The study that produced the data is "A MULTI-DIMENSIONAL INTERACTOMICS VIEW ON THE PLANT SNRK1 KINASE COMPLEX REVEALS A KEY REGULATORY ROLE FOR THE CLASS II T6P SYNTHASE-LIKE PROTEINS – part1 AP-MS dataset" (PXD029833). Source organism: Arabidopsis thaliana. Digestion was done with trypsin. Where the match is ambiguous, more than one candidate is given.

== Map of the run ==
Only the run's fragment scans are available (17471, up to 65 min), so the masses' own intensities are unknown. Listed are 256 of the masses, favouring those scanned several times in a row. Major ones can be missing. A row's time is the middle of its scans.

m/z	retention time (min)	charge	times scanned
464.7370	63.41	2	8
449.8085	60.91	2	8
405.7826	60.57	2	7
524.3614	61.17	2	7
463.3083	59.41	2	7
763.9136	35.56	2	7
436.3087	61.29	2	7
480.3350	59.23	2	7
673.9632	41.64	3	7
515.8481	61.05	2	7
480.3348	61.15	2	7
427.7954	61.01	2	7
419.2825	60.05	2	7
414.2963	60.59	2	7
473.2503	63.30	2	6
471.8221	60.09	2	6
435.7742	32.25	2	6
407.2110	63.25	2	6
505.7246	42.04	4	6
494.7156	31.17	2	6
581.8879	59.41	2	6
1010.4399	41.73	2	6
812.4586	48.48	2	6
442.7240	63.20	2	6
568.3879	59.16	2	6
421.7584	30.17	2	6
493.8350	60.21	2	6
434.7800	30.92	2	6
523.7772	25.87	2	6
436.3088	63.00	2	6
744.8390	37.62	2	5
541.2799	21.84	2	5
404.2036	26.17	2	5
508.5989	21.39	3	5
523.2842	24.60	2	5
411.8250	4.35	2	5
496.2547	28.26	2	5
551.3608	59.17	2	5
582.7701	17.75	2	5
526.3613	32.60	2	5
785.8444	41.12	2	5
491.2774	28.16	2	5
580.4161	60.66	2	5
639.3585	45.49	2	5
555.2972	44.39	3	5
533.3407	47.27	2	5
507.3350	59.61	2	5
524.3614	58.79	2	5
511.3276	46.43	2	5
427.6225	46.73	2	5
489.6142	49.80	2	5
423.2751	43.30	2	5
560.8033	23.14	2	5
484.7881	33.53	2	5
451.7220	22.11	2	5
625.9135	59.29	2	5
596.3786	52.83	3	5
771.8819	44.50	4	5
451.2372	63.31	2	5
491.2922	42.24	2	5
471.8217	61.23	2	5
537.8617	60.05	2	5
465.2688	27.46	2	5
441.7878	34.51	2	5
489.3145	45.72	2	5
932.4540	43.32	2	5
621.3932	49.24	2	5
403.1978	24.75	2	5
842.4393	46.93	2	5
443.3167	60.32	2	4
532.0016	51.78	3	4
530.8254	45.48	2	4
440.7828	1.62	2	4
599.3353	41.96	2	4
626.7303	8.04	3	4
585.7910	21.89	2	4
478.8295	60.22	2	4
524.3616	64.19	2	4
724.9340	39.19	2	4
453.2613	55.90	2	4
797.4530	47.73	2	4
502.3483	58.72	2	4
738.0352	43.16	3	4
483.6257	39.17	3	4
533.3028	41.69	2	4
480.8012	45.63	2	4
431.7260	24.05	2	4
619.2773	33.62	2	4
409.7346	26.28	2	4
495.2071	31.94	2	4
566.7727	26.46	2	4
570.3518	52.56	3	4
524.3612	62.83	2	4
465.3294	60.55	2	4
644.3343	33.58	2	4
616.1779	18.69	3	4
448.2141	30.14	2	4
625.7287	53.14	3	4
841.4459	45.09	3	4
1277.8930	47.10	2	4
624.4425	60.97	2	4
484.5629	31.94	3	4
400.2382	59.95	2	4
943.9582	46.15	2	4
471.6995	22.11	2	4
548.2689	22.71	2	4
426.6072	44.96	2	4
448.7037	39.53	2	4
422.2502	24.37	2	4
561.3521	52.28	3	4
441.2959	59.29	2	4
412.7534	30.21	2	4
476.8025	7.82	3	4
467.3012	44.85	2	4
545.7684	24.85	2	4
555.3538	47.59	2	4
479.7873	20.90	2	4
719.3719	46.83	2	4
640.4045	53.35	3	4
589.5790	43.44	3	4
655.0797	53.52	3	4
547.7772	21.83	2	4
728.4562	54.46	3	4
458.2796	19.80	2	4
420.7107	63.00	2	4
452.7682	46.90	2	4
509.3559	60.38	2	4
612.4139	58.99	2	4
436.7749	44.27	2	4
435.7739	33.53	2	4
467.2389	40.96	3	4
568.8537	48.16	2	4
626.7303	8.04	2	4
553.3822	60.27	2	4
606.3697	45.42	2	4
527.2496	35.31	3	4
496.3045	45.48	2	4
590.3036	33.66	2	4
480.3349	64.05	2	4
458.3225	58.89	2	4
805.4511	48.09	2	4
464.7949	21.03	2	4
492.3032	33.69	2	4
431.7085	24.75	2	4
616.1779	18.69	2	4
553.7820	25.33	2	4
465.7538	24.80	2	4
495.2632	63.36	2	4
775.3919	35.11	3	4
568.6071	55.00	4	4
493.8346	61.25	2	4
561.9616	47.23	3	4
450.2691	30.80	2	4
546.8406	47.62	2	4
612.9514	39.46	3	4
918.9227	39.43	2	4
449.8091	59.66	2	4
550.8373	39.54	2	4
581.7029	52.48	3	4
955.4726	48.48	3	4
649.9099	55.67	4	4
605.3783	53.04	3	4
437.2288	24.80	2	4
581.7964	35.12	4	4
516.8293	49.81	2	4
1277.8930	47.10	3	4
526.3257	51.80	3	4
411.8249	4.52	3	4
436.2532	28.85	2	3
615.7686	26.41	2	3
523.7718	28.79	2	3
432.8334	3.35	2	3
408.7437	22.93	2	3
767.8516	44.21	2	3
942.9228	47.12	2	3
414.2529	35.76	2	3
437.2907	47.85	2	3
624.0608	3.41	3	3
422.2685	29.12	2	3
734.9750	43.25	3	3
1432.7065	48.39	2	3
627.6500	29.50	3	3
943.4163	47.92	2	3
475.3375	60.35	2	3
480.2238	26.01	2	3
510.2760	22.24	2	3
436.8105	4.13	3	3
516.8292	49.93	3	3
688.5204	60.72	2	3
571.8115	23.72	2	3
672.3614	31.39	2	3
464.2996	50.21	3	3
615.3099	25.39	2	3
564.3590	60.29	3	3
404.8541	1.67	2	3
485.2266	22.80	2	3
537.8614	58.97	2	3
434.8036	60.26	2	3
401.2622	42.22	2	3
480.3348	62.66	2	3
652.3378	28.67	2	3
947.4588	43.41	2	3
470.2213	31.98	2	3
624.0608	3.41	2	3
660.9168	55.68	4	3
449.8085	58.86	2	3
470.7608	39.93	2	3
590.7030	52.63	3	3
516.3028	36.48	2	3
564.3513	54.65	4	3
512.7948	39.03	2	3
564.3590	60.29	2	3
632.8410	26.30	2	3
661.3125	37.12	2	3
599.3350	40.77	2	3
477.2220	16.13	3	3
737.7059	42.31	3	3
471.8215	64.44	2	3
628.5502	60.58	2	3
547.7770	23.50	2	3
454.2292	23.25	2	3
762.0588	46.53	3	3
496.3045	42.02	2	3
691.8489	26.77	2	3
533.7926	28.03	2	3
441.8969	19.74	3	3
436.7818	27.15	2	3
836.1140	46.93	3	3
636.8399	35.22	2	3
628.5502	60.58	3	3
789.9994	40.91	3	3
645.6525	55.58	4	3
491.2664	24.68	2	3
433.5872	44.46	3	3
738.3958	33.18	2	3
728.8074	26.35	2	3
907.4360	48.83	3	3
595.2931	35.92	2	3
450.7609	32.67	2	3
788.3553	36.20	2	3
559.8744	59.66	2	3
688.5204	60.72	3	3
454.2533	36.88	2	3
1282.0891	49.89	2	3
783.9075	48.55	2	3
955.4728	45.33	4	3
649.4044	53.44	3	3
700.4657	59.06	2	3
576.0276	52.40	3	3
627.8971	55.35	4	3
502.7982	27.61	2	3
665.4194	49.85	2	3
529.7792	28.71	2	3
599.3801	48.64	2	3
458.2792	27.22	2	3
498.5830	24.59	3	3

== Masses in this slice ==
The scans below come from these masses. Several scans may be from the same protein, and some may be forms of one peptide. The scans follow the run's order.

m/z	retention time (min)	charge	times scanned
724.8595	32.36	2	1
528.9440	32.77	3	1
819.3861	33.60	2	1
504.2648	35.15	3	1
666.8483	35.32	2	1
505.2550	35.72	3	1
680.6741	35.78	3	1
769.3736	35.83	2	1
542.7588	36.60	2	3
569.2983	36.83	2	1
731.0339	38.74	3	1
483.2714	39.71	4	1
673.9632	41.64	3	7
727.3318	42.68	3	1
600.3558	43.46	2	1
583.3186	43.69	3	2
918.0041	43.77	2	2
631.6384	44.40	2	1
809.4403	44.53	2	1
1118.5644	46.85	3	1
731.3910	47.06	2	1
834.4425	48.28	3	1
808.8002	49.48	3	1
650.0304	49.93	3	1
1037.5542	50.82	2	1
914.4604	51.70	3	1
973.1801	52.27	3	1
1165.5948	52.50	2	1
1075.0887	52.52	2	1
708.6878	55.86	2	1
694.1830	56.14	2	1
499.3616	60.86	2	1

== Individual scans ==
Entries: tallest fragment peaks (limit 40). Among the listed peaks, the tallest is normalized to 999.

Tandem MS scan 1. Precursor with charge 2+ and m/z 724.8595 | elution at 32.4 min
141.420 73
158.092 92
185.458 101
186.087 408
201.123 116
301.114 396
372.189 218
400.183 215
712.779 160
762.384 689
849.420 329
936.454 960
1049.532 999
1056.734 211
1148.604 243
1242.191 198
Ions assigned: y(7) (762.384); y(8) +S (849.420); y(9) +S (936.454); y(10) +L (1049.532); y(11) +V (1148.604); b(2) +NA (186.087); b(3) +D (301.114); b(4) +V (400.183); a(2) (158.092); a(4) (372.189); internal-LS (201.123)
Best candidate: NADVLSSPYAAGQR [highly likely, 90%]
From: FCS-Like Zinc finger 13 (FLZ13, Q8GRN0)

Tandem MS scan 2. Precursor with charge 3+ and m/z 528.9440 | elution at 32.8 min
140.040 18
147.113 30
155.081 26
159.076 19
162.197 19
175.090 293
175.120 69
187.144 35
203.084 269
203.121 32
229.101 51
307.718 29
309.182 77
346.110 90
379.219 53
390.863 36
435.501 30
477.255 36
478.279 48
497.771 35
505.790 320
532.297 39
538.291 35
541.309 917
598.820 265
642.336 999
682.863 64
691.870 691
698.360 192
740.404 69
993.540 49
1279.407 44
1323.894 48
Ions assigned: y(1) +R (175.120); y(6)++ (379.219); y(9)++ +PGV (505.790); y(10)++ +A (541.309); y(11)++ +D (598.820); y(12)++ +S (642.336); y(13)++ +V (691.870); b(2) +AM (203.084); y(6)-NH3 (740.404); y(9)-NH3 (993.540); y(10)-H2O++ (532.297); y(13)-H2O++ (682.863); a(2) (175.090); internal-PG (155.081)
Best candidate: AMVSDAPGVPLRSER [almost certain, 99%]
From: Chorismate synthase (CBE1, Q56YR0)

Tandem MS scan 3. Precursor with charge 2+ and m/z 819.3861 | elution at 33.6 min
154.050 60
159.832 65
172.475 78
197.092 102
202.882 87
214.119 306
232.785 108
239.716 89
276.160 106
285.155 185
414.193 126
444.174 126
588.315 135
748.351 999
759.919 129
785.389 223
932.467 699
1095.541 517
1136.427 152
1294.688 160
Ions assigned: y(8) (748.351); y(10) +IA (932.467); y(11) +Y (1095.541); b(2) +VN (214.119); b(3) +A (285.155); b(4) +E (414.193); b(2)-NH3 (197.092); internal-NAEE (444.174)
Best candidate: VNAEEYIAGPSSSADK [highly likely, 90%]
From: KRR-R motif-containing protein 1 (AT9943_LOCUS18663, A0A7G2F802)

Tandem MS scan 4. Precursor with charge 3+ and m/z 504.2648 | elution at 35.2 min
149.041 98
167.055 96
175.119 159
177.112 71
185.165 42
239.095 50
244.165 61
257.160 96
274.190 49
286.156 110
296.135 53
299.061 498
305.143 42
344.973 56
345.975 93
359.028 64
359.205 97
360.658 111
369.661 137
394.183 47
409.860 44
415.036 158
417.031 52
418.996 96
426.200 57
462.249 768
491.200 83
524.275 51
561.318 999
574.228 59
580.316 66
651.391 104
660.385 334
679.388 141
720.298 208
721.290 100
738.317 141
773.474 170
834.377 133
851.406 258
Ions assigned: y(1) +R (175.119); y(2) +V (274.190); y(4) +GM (462.249); y(5) +V (561.318); y(6) +V (660.385); y(7) +L (773.474); b(3) +QQH (394.183); b(5)++ +NT (305.143); b(6) +E (738.317); b(6)++ (369.661); b(7) +L (851.406); b(7)++ (426.200); y(2)-NH3 (257.160); b(4)-NH3 (491.200); b(5)-H2O++ (296.135); b(6)-H2O (720.298); b(6)-NH3 (721.290); b(6)-H2O++ (360.658); b(7)-NH3 (834.377)
Best candidate: QQHNTELVVGMVR [almost certain, 99%]
From: hypothetical protein (At3g17300, A0A384L5T1)

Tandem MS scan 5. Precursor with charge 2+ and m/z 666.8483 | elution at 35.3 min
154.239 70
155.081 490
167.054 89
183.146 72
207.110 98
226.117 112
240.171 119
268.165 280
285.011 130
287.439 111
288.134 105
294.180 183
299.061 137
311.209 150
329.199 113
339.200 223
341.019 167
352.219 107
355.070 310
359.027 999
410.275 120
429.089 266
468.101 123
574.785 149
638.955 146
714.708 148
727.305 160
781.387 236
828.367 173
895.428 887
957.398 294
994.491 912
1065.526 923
Ions assigned: y(7) (781.387); y(8) +N (895.428); y(9) +V (994.491); y(10) +A (1065.526); b(2) +GP (155.081); b(3) +L (268.165); b(4) +A (339.200); a(3) (240.171); a(4) (311.209)
Best candidate: GPLAVNTRPSSSF [highly likely, 90%]
From: THO complex subunit 4C (ALY3, Q94EH8)

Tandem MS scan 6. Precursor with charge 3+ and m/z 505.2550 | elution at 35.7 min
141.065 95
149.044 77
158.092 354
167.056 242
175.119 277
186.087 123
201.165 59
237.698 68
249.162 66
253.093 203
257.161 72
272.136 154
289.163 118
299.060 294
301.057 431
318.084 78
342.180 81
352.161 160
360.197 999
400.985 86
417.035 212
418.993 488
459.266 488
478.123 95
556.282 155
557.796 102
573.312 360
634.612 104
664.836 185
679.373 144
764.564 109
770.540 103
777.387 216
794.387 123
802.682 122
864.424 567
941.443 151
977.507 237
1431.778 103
Ions assigned: y(1) +R (175.119); y(2) +N (289.163); y(3) +A (360.197); y(4) +V (459.266); y(5) +N (573.312); y(7) +GF (777.387); y(8) +S (864.424); y(9) +L (977.507); y(10)++ +H (557.796); y(12)++ +VD (664.836); b(2) +NA (186.087); b(8) (794.387); b(9) +F (941.443); y(2)-NH3 (272.136); y(5)-NH3 (556.282); a(2) (158.092); a(3) (257.161); internal-DH (253.093); internal-VDH (352.161)
Best candidate: NAVDHLSGFNVANR [almost certain, 99%]
From: Splicing factor 3B subunit 6-like protein (At5g12190, Q9FMP4)

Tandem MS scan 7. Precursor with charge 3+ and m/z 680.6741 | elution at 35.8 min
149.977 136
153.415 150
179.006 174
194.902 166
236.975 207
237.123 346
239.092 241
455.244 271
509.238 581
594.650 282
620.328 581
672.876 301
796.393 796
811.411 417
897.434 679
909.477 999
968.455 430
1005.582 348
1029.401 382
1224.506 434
Ions assigned: y(5) (509.238); y(9) (897.434); b(8) (796.393); b(9) +L (909.477); b(9)++ (455.244)
Best candidate: GVTTHTQALYASTSISSGMK [highly likely, 90%]
From: Vacuolar protein sorting-associated protein 2 homolog 2 (VPS2.2, Q0WTY4)

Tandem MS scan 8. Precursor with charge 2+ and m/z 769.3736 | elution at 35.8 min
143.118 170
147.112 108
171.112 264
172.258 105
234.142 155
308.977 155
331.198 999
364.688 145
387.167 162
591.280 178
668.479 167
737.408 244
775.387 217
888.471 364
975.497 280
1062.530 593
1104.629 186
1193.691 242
Ions assigned: y(1) +K (147.112); y(2) +S (234.142); y(3) +P (331.198); y(7) (775.387); y(8) +L (888.471); y(9) +S (975.497); y(10) +S (1062.530); b(2) +GL (171.112); a(2) (143.118)
Best candidate: GLASM[+15.9949]SSLEDSLPSK [almost certain, 99%]
From: Protein OXIDATIVE STRESS 3 LIKE 4 (O3L4, Q8L9W8)

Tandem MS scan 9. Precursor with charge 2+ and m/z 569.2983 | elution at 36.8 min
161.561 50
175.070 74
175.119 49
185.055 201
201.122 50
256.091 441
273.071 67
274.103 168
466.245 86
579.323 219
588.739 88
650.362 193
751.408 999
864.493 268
Ions assigned: y(1) +R (175.119); y(3) +QY (466.245); y(4) +L (579.323); y(5) +A (650.362); y(6) +T (751.408); y(7) +L (864.493); b(3) +DSA (274.103); b(2)-H2O (185.055); b(3)-H2O (256.091); a(2) (175.070)
Best candidate: DSALTALQYR [almost certain, 99%]
From: Protein BASIC PENTACYSTEINE6 (BPC6, Q8L999)

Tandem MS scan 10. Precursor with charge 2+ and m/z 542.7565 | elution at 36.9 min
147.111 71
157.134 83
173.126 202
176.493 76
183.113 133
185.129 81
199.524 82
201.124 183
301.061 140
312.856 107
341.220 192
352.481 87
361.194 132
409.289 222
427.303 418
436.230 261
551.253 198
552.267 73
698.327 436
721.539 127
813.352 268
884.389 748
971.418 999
Ions assigned: y(3) +NFR (436.230); y(4) +D (551.253); y(5) +F (698.327); y(6) +D (813.352); y(7) +A (884.389); y(8) +S (971.418); b(2) +IS (201.124); b(2)-H2O (183.113); a(2) (173.126)
Best candidate: ISADFDNFR [almost certain, 99%]
From: GrpE protein homolog (EMB1241, Q9XQC7)

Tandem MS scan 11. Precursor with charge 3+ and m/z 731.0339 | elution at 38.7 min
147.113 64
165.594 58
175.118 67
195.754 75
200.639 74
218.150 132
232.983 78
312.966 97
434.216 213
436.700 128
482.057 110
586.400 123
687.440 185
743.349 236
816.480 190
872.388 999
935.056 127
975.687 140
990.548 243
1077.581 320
Ions assigned: y(1) +K (147.113); y(2) +A (218.150); y(7) (687.440); y(8) +E (816.480); y(10) +SS (990.548); y(11) +S (1077.581); b(3) +NRY (434.216); b(6) +PPD (743.349); b(7) +E (872.388); b(7)++ (436.700)
Best candidate: NRYPPDEIESSSETAALIAK [almost certain, 99%]
From: Btz domain-containing protein (C24_LOCUS1577, A0A5S9UHV7)

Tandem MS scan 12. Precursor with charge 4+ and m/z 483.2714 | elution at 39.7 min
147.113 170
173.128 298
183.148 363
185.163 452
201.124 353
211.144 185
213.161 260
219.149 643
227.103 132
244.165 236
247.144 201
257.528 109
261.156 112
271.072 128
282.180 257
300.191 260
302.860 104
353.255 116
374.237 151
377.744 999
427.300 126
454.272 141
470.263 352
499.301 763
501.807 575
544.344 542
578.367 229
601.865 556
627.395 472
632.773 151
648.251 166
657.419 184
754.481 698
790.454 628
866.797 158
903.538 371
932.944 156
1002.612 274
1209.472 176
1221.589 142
Ions assigned: none made
Best candidate: unassigned
Some peaks fit a peptide that may have been co-isolated: FVTVVIYKPVQR (3+), giving b(2) (247.144); y(4) (499.301); y(5) (627.395); y(6) (790.454); y(7) (903.538); y(8) (1002.612)

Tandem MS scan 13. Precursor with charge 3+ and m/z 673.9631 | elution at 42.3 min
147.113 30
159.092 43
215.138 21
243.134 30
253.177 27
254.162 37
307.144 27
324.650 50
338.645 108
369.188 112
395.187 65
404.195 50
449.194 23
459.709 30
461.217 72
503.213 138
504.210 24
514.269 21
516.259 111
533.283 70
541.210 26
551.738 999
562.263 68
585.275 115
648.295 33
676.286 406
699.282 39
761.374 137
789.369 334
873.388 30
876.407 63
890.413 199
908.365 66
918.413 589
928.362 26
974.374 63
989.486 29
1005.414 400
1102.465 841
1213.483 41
Ions assigned: none made
Best candidate: no confident match

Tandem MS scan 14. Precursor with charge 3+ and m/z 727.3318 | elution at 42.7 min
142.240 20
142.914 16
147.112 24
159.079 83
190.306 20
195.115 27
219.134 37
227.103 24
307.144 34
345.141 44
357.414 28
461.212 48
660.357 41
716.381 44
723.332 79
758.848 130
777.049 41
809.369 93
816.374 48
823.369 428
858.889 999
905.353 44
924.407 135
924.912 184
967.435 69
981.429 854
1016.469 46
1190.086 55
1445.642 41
Ions assigned: y(2) +IS (219.134); b(2) +SA (159.079); b(4) +AD (345.141); b(8) (816.374); b(13) (1445.642); b(13)++ (723.332); b(14)++ +A (758.848); b(15)++ +E (823.369); b(16)++ +A (858.889); b(17)++ +M (924.407); b(18)++ +N (981.429); y(17)-NH3++ (967.435); b(17)++ 13C (924.912)
Best candidate: SAADLDKDLESYHAEAMNIS [highly likely, 90%]
From: THO complex subunit 4C (ALY3, Q94EH8)

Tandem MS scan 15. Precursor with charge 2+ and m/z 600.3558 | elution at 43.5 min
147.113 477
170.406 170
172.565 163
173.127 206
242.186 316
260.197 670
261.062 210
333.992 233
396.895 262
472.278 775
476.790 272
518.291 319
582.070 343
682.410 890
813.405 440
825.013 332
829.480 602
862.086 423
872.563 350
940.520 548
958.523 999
Ions assigned: y(1) +K (147.113); y(2) +I (260.197); y(4) +PD (472.278); y(6) +PL (682.410); y(7) +F (829.480); y(8) +E (958.523); b(2) +KI (242.186); b(4) +EF (518.291); b(8) (940.520)
Best candidate: KIEFPLPDIK [almost certain, 99%]
From: 26S proteasome regulatory subunit 4 homolog A (RPT2A, Q9SZD4) (or a close relative)

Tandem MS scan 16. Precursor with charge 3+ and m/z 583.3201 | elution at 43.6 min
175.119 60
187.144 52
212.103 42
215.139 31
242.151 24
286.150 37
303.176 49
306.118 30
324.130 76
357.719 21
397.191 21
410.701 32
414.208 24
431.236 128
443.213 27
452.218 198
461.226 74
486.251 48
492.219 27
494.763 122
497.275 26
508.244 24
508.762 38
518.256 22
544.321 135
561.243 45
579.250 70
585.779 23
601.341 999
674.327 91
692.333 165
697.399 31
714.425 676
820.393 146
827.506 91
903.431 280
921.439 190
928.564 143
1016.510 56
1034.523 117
Ions assigned: y(1) +R (175.119); y(2) +Q (303.176); y(3) +Q (431.236); y(4) +I (544.321); y(5) +G (601.341); y(6) +L (714.425); y(6)++ (357.719); y(7) +L (827.506); y(8) +T (928.564); b(3) +GEH (324.130); b(5) +PA (492.219); b(6) +S (579.250); b(7) +L (692.333); b(8) +Q (820.393); b(8)++ (410.701); b(9) +T (921.439); b(9)++ (461.226); b(10) +L (1034.523); y(2)-NH3 (286.150); y(3)-NH3 (414.208); y(6)-NH3 (697.399); b(3)-H2O (306.118); b(6)-H2O (561.243); b(7)-H2O (674.327); b(9)-H2O (903.431); b(9)-H2O++ (452.218); b(10)-H2O (1016.510); b(10)-H2O++ (508.762); internal-TL-CO (187.144); internal-TL (215.139); internal-LQ (242.151); internal-PASLQ (497.275)
Best candidate: GEHPASLQTLLGIQQR [almost certain, 99%]
From: Chorismate synthase (CBE1, Q56YR0)

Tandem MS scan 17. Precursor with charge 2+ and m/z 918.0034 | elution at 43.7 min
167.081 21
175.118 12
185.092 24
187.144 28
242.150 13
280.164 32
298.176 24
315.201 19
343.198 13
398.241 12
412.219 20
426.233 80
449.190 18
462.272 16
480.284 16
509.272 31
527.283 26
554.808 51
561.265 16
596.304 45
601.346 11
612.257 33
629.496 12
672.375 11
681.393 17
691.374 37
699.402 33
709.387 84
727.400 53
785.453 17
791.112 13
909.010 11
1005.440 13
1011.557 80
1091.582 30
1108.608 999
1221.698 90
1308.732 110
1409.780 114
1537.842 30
Ions assigned: y(1) +R (175.118); y(5) (601.346); y(6) +A (672.375); y(7) +L (785.453); y(9) +PE (1011.557); y(10) +P (1108.608); y(10)++ (554.808); y(11) +L (1221.698); y(12) +S (1308.732); y(13) +T (1409.780); y(14) +Q (1537.842); b(2) +PS (185.092); b(3) +L (298.176); b(4) +Q (426.233); b(5) +T (527.283); b(7) +SL (727.400); y(10)-NH3 (1091.582); b(2)-H2O (167.081); b(3)-H2O (280.164); b(5)-H2O (509.272); b(6)-H2O (596.304); b(7)-H2O (709.387); a(4) (398.241); a(7) (699.402); p-H2O++ (909.010); internal-LQ (242.150); internal-LQT (343.198)
Best candidate: PSLQTSLPPELANNVVR [almost certain, 99%]
From: hypothetical protein (At3g17300, A0A384L5T1)

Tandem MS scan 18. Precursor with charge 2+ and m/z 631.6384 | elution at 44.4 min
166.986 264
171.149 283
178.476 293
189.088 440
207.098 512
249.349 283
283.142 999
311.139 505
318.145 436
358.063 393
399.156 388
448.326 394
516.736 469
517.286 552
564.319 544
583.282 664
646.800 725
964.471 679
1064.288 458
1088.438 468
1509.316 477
Ions assigned: none made
Best candidate: unassigned

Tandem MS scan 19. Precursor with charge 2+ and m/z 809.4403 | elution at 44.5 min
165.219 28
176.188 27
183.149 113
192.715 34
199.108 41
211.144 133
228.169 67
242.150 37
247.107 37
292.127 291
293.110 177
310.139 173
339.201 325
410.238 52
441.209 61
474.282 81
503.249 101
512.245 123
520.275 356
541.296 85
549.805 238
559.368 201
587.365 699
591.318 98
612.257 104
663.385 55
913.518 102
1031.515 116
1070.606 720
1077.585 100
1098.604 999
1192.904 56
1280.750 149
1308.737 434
Ions assigned: y(2) +QY (310.139); y(4) +PL (520.275); y(5) +A (591.318); y(9) (1031.515); b(4) (474.282); b(5) +L (587.365); b(8) +PTQ (913.518); b(10) +NA (1098.604); b(10)++ (549.805); b(12) +PL (1308.737); y(2)-H2O (292.127); y(2)-NH3 (293.110); y(4)-NH3 (503.249); b(10)-NH3++ (541.296); a(5) (559.368); a(10) (1070.606); a(12) (1280.750); internal-LP-CO (183.149); internal-PT (199.108); internal-LP (211.144); internal-LQ (242.150); internal-PLQ (339.201); internal-APLQ (410.238); internal-PTQN (441.209); internal-PTQNA (512.245)
Best candidate: RFGLLPTQNAPLQY [highly likely, 90%]
From: H/ACA ribonucleoprotein complex subunit 3-like protein (At2g20490, Q93XX8)

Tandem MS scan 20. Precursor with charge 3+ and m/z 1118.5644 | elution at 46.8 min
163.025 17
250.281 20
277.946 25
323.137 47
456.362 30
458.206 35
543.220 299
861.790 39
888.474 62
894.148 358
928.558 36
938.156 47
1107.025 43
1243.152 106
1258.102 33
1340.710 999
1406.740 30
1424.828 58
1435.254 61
Ions assigned: y(8) (928.558); y(13) (1424.828); y(25)++ (1340.710); b(3) +[-17.0265]-QPN (323.137); b(5) +YG (543.220)
Best candidate: [-17.0265]-QPNYGMPPPGSQVNRGEHPASLQTLLGIQQR [about even, 60%]
From: Chorismate synthase (CBE1, Q56YR0), if the peptide is right

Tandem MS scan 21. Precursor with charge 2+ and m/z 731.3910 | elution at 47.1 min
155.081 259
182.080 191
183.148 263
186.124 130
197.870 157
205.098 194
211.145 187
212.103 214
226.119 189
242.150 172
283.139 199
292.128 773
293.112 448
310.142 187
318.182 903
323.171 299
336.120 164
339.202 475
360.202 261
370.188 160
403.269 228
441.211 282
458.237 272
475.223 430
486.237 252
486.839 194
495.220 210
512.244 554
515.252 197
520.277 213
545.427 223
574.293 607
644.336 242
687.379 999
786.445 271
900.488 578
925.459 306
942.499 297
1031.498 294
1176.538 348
Relative to scan 19, the neutral mass is about 156.10 Da lighter. Shared peaks include that scan's y(2), y(4) and y(9). Shifted by that mass: that scan's b(4) to 318.182 (b(3) here), b(10) to 942.499 (b(9) here).
Ions assigned: y(1) +Y (182.080); y(2) +Q (310.142); y(4) +PL (520.277); y(9) (1031.498); b(2) +FG (205.098); b(3) +L (318.182); b(9) (942.499); y(2)-H2O (292.128); y(2)-NH3 (293.112); y(5)-NH3 (574.293); internal-NAP (283.139); internal-PLQ (339.202); internal-PTQN (441.211); internal-PTQNA (512.244)
Best candidate: FGLLPTQNAPLQY [almost certain, 99%]
From: H/ACA ribonucleoprotein complex subunit 3-like protein (At2g20490, Q93XX8)
Probably co-isolated: SSSLQSHTSNFLNVLVDANR (3+), giving y(3) (360.202); y(4) (475.223); y(6) (687.379); y(7) (786.445); y(8) (900.488)

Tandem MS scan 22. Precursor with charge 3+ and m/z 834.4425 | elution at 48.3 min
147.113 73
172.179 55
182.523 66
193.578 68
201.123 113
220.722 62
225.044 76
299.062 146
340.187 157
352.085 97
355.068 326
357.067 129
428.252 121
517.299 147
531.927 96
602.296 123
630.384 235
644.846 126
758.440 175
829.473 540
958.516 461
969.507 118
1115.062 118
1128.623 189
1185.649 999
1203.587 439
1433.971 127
Ions assigned: y(1) +K (147.113); y(4) +QEI (517.299); y(5) +I (630.384); y(6) +Q (758.440); y(7) +A (829.473); y(8) +E (958.516); y(10) +GL (1128.623); y(11) +G (1185.649); b(4) (428.252); b(11) (1203.587); b(11)++ (602.296); b(3)-NH3 (340.187); a(2) (201.123)
Best candidate: VEKAPLESYADIGGLEAQIQEIK [highly likely, 90%]
From: 26S proteasome regulatory subunit 4 homolog A (RPT2A, Q9SZD4) (or a close relative)

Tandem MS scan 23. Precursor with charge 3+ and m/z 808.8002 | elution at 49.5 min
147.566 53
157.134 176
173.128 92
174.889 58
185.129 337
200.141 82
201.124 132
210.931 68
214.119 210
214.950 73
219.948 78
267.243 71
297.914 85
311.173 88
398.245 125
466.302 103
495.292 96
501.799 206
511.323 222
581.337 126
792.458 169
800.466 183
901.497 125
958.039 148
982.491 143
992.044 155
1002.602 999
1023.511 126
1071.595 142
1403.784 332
Ions assigned: y(7) (792.458); y(9) +PI (1002.602); y(9)++ (501.799); y(13) (1403.784); y(15)++ +PV (800.466); b(2) +AI (185.129); b(4) +VN (398.245); b(5) +I (511.323); a(2) (157.134); internal-IS-CO (173.128); internal-IS (201.124); internal-VN (214.119); internal-NPV (311.173)
Best candidate: AIVNIISNPVNSTVPIAAEVFKK [highly likely, 90%]
From: Malate dehydrogenase 1, peroxisomal (PMDH1, O82399) (or a close relative)

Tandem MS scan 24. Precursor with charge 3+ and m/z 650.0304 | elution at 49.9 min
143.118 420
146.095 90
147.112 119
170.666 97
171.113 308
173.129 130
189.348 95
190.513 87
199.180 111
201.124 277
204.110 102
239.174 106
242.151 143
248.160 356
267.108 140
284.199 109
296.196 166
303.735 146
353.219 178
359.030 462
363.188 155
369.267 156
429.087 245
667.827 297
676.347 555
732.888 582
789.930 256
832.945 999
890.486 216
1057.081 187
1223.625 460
Ions assigned: y(1) +K (147.112); y(2) +T (248.160); y(3) +D (363.188); y(11) (1223.625); y(12)++ +Q (676.347); y(13)++ +L (732.888); y(15)++ +SL (832.945); b(2) +GL (171.113); b(3) +L (284.199); y(12)-NH3++ (667.827); b(4)-H2O (353.219); a(2) (143.118); internal-LS-CO (173.129); internal-LS (201.124); internal-LQ (242.151)
Best candidate: GLLSLLQGADKLQTFDTK [highly likely, 90%]
From: Chorismate synthase (CBE1, Q56YR0)

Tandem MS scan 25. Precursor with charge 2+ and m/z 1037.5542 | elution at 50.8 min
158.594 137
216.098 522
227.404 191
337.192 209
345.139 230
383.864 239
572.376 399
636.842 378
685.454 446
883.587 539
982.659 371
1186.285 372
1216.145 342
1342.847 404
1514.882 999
Ions assigned: y(6) (572.376); y(7) +I (685.454); y(9) +VV (883.587); y(10) +V (982.659); y(14) (1342.847); y(16) +GD (1514.882); b(2) +SQ (216.098); internal-DSAA (345.139)
Best candidate: SQDSAAGDGTTTVVVIAGALLK [highly likely, 90%]
From: T-complex protein 1 subunit delta (CCT4, Q9LV21)

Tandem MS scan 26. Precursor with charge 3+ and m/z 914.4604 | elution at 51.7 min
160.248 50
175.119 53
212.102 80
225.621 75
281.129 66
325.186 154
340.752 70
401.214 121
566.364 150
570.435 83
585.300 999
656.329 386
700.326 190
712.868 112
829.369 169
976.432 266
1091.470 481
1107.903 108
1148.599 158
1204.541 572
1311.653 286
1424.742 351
Ions assigned: y(1) +R (175.119); y(3) +PE (401.214); y(5) +PS (585.300); y(6) +D (700.326); y(7) +E (829.369); y(8) +F (976.432); y(9) +D (1091.470); y(10) +L (1204.541); b(5) (566.364); b(12) (1311.653); b(12)++ (656.329); b(13) +L (1424.742); b(13)++ (712.868); internal-PN (212.102); internal-LPN (325.186)
Best candidate: KLPNLPGEFDEALLLDFEDPSPER [highly likely, 90%]
From: Chorismate synthase (CBE1, Q56YR0)

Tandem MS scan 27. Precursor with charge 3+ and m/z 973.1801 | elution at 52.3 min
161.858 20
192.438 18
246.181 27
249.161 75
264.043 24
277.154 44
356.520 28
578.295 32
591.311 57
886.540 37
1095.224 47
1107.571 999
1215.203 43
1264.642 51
Ions assigned: y(21)++ (1107.571); y(24)++ +SNL (1264.642); b(2) +IY (277.154); b(5) +ISN (591.311); a(2) (249.161)
Best candidate: IYISNLPPDVTTDELKDLFGGIGQVGR [about even, 60%]
From: Transcription initiation factor TFIID subunit 15b (TAF15B, Q94KD0), if the peptide is right

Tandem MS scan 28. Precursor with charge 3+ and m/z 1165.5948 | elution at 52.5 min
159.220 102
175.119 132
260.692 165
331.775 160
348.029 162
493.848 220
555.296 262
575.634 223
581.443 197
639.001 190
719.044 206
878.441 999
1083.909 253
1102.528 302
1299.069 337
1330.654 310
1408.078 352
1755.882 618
Ions assigned: y(1) +R (175.119); y(8) (878.441); y(10) +SH (1102.528); y(12) +DI (1330.654); y(17) (1755.882); b(5) (555.296)
Best candidate: MNPLVSVLHLYDVANAPGVTADISHMDTSAVVR isolated at M+2 [about even, 60%]
From: Malate dehydrogenase 1, peroxisomal (PMDH1, O82399), if the peptide is right

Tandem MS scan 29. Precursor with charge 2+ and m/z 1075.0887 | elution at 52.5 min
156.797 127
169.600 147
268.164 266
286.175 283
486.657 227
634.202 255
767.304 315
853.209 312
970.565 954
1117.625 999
Ions assigned: y(9) (970.565); y(10) +F (1117.625); b(3) +LAT (286.175); b(3)-H2O (268.164)
Best candidate: LATIMFQNIFPAIDINTVK [about even, 60%]
From: Peter Pan-like protein (PPAN, Q9ASU7), if the peptide is right

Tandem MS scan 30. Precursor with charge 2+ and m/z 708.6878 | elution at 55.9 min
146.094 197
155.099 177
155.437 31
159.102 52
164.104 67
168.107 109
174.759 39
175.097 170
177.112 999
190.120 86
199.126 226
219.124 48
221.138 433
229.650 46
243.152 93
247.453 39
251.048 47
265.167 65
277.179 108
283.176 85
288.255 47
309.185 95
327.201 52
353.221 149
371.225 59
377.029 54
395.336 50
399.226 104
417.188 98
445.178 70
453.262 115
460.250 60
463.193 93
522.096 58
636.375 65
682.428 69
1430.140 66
Ions assigned: none made
Best candidate: no confident match

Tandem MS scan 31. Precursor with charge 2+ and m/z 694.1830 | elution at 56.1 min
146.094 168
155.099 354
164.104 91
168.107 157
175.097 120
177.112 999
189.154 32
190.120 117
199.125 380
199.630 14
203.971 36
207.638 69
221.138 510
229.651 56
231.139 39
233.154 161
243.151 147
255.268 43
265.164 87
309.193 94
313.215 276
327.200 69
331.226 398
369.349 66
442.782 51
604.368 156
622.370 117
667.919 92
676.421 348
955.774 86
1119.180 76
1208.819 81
Ions assigned: none made
Best candidate: none found

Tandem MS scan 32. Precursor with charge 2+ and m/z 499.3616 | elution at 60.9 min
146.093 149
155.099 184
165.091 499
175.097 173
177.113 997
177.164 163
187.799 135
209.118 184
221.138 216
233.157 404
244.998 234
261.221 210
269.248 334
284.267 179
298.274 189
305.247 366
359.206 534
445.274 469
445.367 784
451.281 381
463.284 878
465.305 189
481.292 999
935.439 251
Ions assigned: none made
Best candidate: none found

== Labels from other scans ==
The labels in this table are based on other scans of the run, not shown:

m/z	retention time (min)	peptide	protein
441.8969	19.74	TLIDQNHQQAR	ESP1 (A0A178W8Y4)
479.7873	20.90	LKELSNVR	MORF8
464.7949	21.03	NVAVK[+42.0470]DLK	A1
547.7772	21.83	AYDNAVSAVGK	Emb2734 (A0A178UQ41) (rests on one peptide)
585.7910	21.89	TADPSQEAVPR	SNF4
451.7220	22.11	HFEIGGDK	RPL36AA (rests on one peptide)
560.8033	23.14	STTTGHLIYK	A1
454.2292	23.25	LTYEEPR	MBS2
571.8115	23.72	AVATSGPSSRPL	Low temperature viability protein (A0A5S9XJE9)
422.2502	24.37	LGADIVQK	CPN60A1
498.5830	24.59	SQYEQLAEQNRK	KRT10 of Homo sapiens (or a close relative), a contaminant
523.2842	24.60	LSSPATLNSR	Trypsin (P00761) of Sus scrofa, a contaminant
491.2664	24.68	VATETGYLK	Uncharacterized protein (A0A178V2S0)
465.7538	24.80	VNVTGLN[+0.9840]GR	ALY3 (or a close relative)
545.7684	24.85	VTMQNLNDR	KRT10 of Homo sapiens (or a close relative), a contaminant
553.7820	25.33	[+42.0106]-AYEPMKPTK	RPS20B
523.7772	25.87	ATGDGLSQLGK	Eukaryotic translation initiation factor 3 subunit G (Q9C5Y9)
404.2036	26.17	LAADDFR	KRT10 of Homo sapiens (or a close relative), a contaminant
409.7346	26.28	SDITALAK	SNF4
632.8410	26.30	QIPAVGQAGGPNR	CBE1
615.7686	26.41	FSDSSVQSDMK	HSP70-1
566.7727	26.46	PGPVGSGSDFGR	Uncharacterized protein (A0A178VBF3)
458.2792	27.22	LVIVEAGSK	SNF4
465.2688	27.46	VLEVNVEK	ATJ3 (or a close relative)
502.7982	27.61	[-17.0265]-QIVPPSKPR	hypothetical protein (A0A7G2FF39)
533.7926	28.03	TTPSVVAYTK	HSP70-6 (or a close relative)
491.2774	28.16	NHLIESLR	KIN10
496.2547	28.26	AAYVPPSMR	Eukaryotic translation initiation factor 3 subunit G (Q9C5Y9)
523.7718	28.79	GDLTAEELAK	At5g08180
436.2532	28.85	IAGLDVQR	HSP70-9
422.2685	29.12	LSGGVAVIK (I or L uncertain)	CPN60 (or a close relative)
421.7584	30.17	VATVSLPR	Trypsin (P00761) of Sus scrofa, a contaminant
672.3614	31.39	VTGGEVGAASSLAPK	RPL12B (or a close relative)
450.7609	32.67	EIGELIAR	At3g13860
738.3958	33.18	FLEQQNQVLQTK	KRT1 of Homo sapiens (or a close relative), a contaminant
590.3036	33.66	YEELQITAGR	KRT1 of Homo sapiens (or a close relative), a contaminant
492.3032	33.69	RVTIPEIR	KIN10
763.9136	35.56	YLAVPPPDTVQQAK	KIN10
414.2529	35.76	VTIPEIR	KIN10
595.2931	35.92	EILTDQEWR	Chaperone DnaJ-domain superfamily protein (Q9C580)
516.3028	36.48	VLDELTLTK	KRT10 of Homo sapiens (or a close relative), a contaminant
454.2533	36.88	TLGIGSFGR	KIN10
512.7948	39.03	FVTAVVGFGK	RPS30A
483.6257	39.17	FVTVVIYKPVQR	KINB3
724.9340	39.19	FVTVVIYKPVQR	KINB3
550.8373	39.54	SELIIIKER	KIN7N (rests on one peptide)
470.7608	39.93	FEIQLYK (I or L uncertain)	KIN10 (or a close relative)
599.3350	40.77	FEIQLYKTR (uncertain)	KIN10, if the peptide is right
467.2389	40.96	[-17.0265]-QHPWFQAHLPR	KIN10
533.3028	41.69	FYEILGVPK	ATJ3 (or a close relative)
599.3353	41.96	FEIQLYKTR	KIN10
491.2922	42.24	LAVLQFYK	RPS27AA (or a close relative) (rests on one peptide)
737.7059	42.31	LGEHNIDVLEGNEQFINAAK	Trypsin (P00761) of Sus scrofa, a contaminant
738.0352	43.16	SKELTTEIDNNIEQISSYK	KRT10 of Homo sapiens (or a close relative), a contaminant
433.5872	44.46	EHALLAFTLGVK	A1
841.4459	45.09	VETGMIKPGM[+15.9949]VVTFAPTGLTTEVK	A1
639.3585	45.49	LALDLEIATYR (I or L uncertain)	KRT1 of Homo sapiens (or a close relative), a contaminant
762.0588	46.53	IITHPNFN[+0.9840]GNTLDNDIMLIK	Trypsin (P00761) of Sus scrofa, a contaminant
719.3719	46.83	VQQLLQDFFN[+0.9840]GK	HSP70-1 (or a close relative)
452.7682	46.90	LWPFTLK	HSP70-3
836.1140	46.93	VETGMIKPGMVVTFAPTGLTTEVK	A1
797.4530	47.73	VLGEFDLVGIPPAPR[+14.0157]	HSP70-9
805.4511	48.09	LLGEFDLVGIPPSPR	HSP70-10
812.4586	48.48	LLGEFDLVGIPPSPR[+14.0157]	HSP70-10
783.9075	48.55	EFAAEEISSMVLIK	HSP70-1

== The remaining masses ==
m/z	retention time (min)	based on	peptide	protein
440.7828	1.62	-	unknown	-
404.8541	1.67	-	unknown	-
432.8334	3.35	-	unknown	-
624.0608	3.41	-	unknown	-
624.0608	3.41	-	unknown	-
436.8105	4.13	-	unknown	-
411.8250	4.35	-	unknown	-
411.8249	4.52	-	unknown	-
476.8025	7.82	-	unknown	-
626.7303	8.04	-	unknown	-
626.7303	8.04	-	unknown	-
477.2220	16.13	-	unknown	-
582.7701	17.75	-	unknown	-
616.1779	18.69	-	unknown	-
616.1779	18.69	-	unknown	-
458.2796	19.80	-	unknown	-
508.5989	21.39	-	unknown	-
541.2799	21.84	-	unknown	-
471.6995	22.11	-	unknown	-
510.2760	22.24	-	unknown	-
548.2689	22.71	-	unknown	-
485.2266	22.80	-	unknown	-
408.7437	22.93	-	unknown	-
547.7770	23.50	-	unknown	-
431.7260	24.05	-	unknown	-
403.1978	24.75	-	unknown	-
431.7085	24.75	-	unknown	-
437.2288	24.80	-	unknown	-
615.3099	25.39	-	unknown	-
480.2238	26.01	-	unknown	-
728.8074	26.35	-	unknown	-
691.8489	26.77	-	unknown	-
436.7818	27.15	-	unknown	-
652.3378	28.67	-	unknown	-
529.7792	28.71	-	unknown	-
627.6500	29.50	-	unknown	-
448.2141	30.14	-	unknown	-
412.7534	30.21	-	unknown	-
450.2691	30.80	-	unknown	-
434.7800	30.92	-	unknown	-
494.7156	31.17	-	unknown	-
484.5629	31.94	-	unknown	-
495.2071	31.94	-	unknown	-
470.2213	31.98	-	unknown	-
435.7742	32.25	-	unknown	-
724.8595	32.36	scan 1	NADVLSSPYAAGQR	FLZ13
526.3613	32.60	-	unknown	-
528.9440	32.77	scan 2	AMVSDAPGVPLRSER	CBE1
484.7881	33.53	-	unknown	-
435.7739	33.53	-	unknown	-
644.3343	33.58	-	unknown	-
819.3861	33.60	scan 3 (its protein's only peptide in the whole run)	VNAEEYIAGPSSSADK	KRR-R motif-containing protein 1 (A0A7G2F802) (rests on one peptide)
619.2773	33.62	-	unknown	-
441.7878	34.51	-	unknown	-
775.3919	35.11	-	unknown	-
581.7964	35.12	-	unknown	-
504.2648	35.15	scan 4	QQHNTELVVGMVR	hypothetical protein (A0A384L5T1)
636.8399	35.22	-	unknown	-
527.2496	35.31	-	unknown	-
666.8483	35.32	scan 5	GPLAVNTRPSSSF	ALY3
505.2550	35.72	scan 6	NAVDHLSGFNVANR	At5g12190
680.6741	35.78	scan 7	GVTTHTQALYASTSISSGMK	VPS2.2
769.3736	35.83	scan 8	GLASM[+15.9949]SSLEDSLPSK	O3L4
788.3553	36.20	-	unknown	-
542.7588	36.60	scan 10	ISADFDNFR	GrpE protein homolog (Q9XQC7)
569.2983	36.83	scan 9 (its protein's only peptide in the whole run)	DSALTALQYR	BPC6 (rests on one peptide)
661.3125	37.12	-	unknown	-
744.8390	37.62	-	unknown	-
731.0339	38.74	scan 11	NRYPPDEIESSSETAALIAK	Btz domain-containing protein (A0A5S9UHV7)
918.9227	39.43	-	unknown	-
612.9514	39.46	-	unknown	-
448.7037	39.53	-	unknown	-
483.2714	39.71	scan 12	unknown	-
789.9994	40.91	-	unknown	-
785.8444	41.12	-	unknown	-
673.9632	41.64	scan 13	unknown	-
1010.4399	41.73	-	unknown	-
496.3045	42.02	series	probably an ethoxylated polymer, in a series with steps of C2H4O	-
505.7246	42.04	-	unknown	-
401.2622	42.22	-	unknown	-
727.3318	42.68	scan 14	SAADLDKDLESYHAEAMNIS	ALY3
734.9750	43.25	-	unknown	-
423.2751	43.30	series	probably an ethoxylated polymer, in a series with steps of C2H4O	-
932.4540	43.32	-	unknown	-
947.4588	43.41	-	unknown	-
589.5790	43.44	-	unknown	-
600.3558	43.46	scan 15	KIEFPLPDIK	RPT2A (or a close relative)
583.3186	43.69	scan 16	GEHPASLQTLLGIQQR	CBE1
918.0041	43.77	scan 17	PSLQTSLPPELANNVVR	hypothetical protein (A0A384L5T1)
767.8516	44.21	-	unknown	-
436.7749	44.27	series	probably an ethoxylated polymer, in a series with steps of C2H4O	-
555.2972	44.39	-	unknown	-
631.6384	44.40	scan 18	unknown	-
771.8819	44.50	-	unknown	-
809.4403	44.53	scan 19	RFGLLPTQNAPLQY	At2g20490
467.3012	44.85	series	probably an ethoxylated polymer, in a series with steps of C2H4O	-
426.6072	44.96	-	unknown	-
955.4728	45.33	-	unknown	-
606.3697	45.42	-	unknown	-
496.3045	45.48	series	probably an ethoxylated polymer, in a series with steps of C2H4O	-
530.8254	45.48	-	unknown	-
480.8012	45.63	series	probably an ethoxylated polymer, in a series with steps of C2H4O	-
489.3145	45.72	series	probably an ethoxylated polymer, in a series with steps of C2H4O	-
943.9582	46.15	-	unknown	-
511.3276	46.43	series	probably an ethoxylated polymer, in a series with steps of C2H4O	-
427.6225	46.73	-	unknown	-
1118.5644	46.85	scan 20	[-17.0265]-QPNYGMPPPGSQVNRGEHPASLQTLLGIQQR (uncertain)	CBE1, if the peptide is right
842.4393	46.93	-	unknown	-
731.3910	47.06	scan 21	FGLLPTQNAPLQY	At2g20490
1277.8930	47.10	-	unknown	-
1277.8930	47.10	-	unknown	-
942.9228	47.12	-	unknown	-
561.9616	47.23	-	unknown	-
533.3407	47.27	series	probably an ethoxylated polymer, in a series with steps of C2H4O	-
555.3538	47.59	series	probably an ethoxylated polymer, in a series with steps of C2H4O	-
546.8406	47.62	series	probably an ethoxylated polymer, in a series with steps of C2H4O	-
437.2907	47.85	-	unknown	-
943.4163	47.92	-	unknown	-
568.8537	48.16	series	probably an ethoxylated polymer, in a series with steps of C2H4O	-
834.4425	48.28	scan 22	VEKAPLESYADIGGLEAQIQEIK	RPT2A (or a close relative)
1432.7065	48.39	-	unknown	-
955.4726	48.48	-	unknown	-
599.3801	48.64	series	probably an ethoxylated polymer, in a series with steps of C2H4O	-
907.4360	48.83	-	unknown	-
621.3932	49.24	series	probably an ethoxylated polymer, in a series with steps of C2H4O	-
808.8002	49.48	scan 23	AIVNIISNPVNSTVPIAAEVFKK	PMDH1 (or a close relative)
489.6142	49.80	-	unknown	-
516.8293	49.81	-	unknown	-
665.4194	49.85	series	probably an ethoxylated polymer, in a series with steps of C2H4O	-
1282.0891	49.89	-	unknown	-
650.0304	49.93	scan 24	GLLSLLQGADKLQTFDTK	CBE1
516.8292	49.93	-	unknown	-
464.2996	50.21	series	probably an ethoxylated polymer, in a series with steps of C2H4O	-
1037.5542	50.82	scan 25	SQDSAAGDGTTTVVVIAGALLK	CCT4
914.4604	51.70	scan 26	KLPNLPGEFDEALLLDFEDPSPER	CBE1
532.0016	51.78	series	probably an ethoxylated polymer, in a series with steps of C2H4O	-
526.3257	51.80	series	probably an ethoxylated polymer, in a series with steps of C2H4O	-
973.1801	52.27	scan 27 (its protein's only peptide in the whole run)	IYISNLPPDVTTDELKDLFGGIGQVGR (uncertain)	TAF15B, if the peptide is right (rests on one peptide)
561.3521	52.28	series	probably an ethoxylated polymer, in a series with steps of C2H4O	-
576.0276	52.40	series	probably an ethoxylated polymer, in a series with steps of C2H4O	-
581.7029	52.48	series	probably an ethoxylated polymer, in a series with steps of C2H4O	-
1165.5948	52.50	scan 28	MNPLVSVLHLYDVANAPGVTADISHMDTSAVVR isolated at M+2 (uncertain)	PMDH1, if the peptide is right
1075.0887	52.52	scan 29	LATIMFQNIFPAIDINTVK (uncertain)	PPAN, if the peptide is right
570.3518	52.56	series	probably an ethoxylated polymer, in a series with steps of C2H4O	-
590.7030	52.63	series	probably an ethoxylated polymer, in a series with steps of C2H4O	-
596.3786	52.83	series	probably an ethoxylated polymer, in a series with steps of C2H4O	-
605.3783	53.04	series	probably an ethoxylated polymer, in a series with steps of C2H4O	-
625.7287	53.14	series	probably an ethoxylated polymer, in a series with steps of C2H4O	-
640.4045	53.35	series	probably an ethoxylated polymer, in a series with steps of C2H4O	-
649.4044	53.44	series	probably an ethoxylated polymer, in a series with steps of C2H4O	-
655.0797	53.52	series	probably an ethoxylated polymer, in a series with steps of C2H4O	-
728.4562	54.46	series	probably an ethoxylated polymer, in a series with steps of C2H4O	-
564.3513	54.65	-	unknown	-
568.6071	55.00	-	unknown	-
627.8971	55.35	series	probably an ethoxylated polymer, in a series with steps of C2H4O	-
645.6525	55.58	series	probably an ethoxylated polymer, in a series with steps of C2H4O	-
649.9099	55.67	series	probably an ethoxylated polymer, in a series with steps of C2H4O	-
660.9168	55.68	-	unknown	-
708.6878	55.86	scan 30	unknown	-
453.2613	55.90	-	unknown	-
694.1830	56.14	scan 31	unknown	-
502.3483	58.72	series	probably an ethoxylated polymer, in a series with steps of C2H4O	-
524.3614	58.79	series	probably an ethoxylated polymer, in a series with steps of C2H4O	-
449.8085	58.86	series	probably an ethoxylated polymer, in a series with steps of C2H4O	-
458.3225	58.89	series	probably an ethoxylated polymer, in a series with steps of C2H4O	-
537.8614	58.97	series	probably an ethoxylated polymer, in a series with steps of C2H4O	-
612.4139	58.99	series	probably an ethoxylated polymer, in a series with steps of C2H4O	-
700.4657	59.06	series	probably an ethoxylated polymer, in a series with steps of C2H4O	-
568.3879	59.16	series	probably an ethoxylated polymer, in a series with steps of C2H4O	-
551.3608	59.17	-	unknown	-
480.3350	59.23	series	probably an ethoxylated polymer, in a series with steps of C2H4O	-
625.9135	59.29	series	probably an ethoxylated polymer, in a series with steps of C2H4O	-
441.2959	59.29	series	probably an ethoxylated polymer, in a series with steps of C2H4O	-
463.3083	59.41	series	probably an ethoxylated polymer, in a series with steps of C2H4O	-
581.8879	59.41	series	probably an ethoxylated polymer, in a series with steps of C2H4O	-
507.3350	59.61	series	probably an ethoxylated polymer, in a series with steps of C2H4O	-
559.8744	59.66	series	probably an ethoxylated polymer, in a series with steps of C2H4O	-
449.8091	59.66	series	probably an ethoxylated polymer, in a series with steps of C2H4O	-
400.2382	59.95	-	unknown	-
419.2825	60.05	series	probably an ethoxylated polymer, in a series with steps of C2H4O	-
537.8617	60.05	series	probably an ethoxylated polymer, in a series with steps of C2H4O	-
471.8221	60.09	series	probably an ethoxylated polymer, in a series with steps of C2H4O	-
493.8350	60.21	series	probably an ethoxylated polymer, in a series with steps of C2H4O	-
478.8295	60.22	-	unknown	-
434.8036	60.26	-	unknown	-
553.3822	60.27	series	probably an ethoxylated polymer, in a series with steps of C2H4O	-
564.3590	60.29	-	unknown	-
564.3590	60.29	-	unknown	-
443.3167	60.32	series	probably an ethoxylated polymer, in a series with steps of C2H4O	-
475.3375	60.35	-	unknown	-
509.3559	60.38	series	probably an ethoxylated polymer, in a series with steps of C2H4O	-
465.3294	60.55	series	probably an ethoxylated polymer, in a series with steps of C2H4O	-
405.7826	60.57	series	probably an ethoxylated polymer, in a series with steps of C2H4O	-
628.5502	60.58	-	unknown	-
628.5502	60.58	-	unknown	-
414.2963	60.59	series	probably an ethoxylated polymer, in a series with steps of C2H4O	-
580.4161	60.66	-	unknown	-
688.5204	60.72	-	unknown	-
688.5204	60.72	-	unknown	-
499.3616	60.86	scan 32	unknown	-
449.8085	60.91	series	probably an ethoxylated polymer, in a series with steps of C2H4O	-
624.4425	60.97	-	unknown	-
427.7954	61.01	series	probably an ethoxylated polymer, in a series with steps of C2H4O	-
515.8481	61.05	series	probably an ethoxylated polymer, in a series with steps of C2H4O	-
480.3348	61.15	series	probably an ethoxylated polymer, in a series with steps of C2H4O	-
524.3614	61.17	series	probably an ethoxylated polymer, in a series with steps of C2H4O	-
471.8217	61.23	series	probably an ethoxylated polymer, in a series with steps of C2H4O	-
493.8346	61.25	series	probably an ethoxylated polymer, in a series with steps of C2H4O	-
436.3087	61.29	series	probably an ethoxylated polymer, in a series with steps of C2H4O	-
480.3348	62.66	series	probably an ethoxylated polymer, in a series with steps of C2H4O	-
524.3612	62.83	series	probably an ethoxylated polymer, in a series with steps of C2H4O	-
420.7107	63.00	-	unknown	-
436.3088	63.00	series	probably an ethoxylated polymer, in a series with steps of C2H4O	-
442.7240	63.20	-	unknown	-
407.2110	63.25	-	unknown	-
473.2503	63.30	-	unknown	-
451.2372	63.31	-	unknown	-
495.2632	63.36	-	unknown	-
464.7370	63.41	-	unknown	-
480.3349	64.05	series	probably an ethoxylated polymer, in a series with steps of C2H4O	-
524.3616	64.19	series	probably an ethoxylated polymer, in a series with steps of C2H4O	-
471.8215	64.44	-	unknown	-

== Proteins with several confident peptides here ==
- Scans 2, 16, 24 and 26: 4 peptides of Chorismate synthase (CBE1, Q56YR0). These scans cover residues 46-69, 506-523, 690-704 and 943-958 of its 991 residues. Scan 20 may belong here too.
- Scans 4 and 17: 2 peptides of hypothetical protein (At3g17300, A0A384L5T1). These scans cover residues 2-18 and 33-45 of its 91 residues.
- Scans 5 and 14: 2 peptides of THO complex subunit 4C (ALY3, Q94EH8). These scans cover residues 58-70 and 276-295 of its 295 residues.
- Scans 15 and 22: 2 peptides of 26S proteasome regulatory subunit 4 homolog A (RPT2A, Q9SZD4). These scans cover residues 179-201 and 353-362 of its 443 residues. Each could also come from a close relative.
- Scans 19 and 21: 2 peptides of H/ACA ribonucleoprotein complex subunit 3-like protein (At2g20490, Q93XX8). These scans cover residues 51-64 of its 64 residues.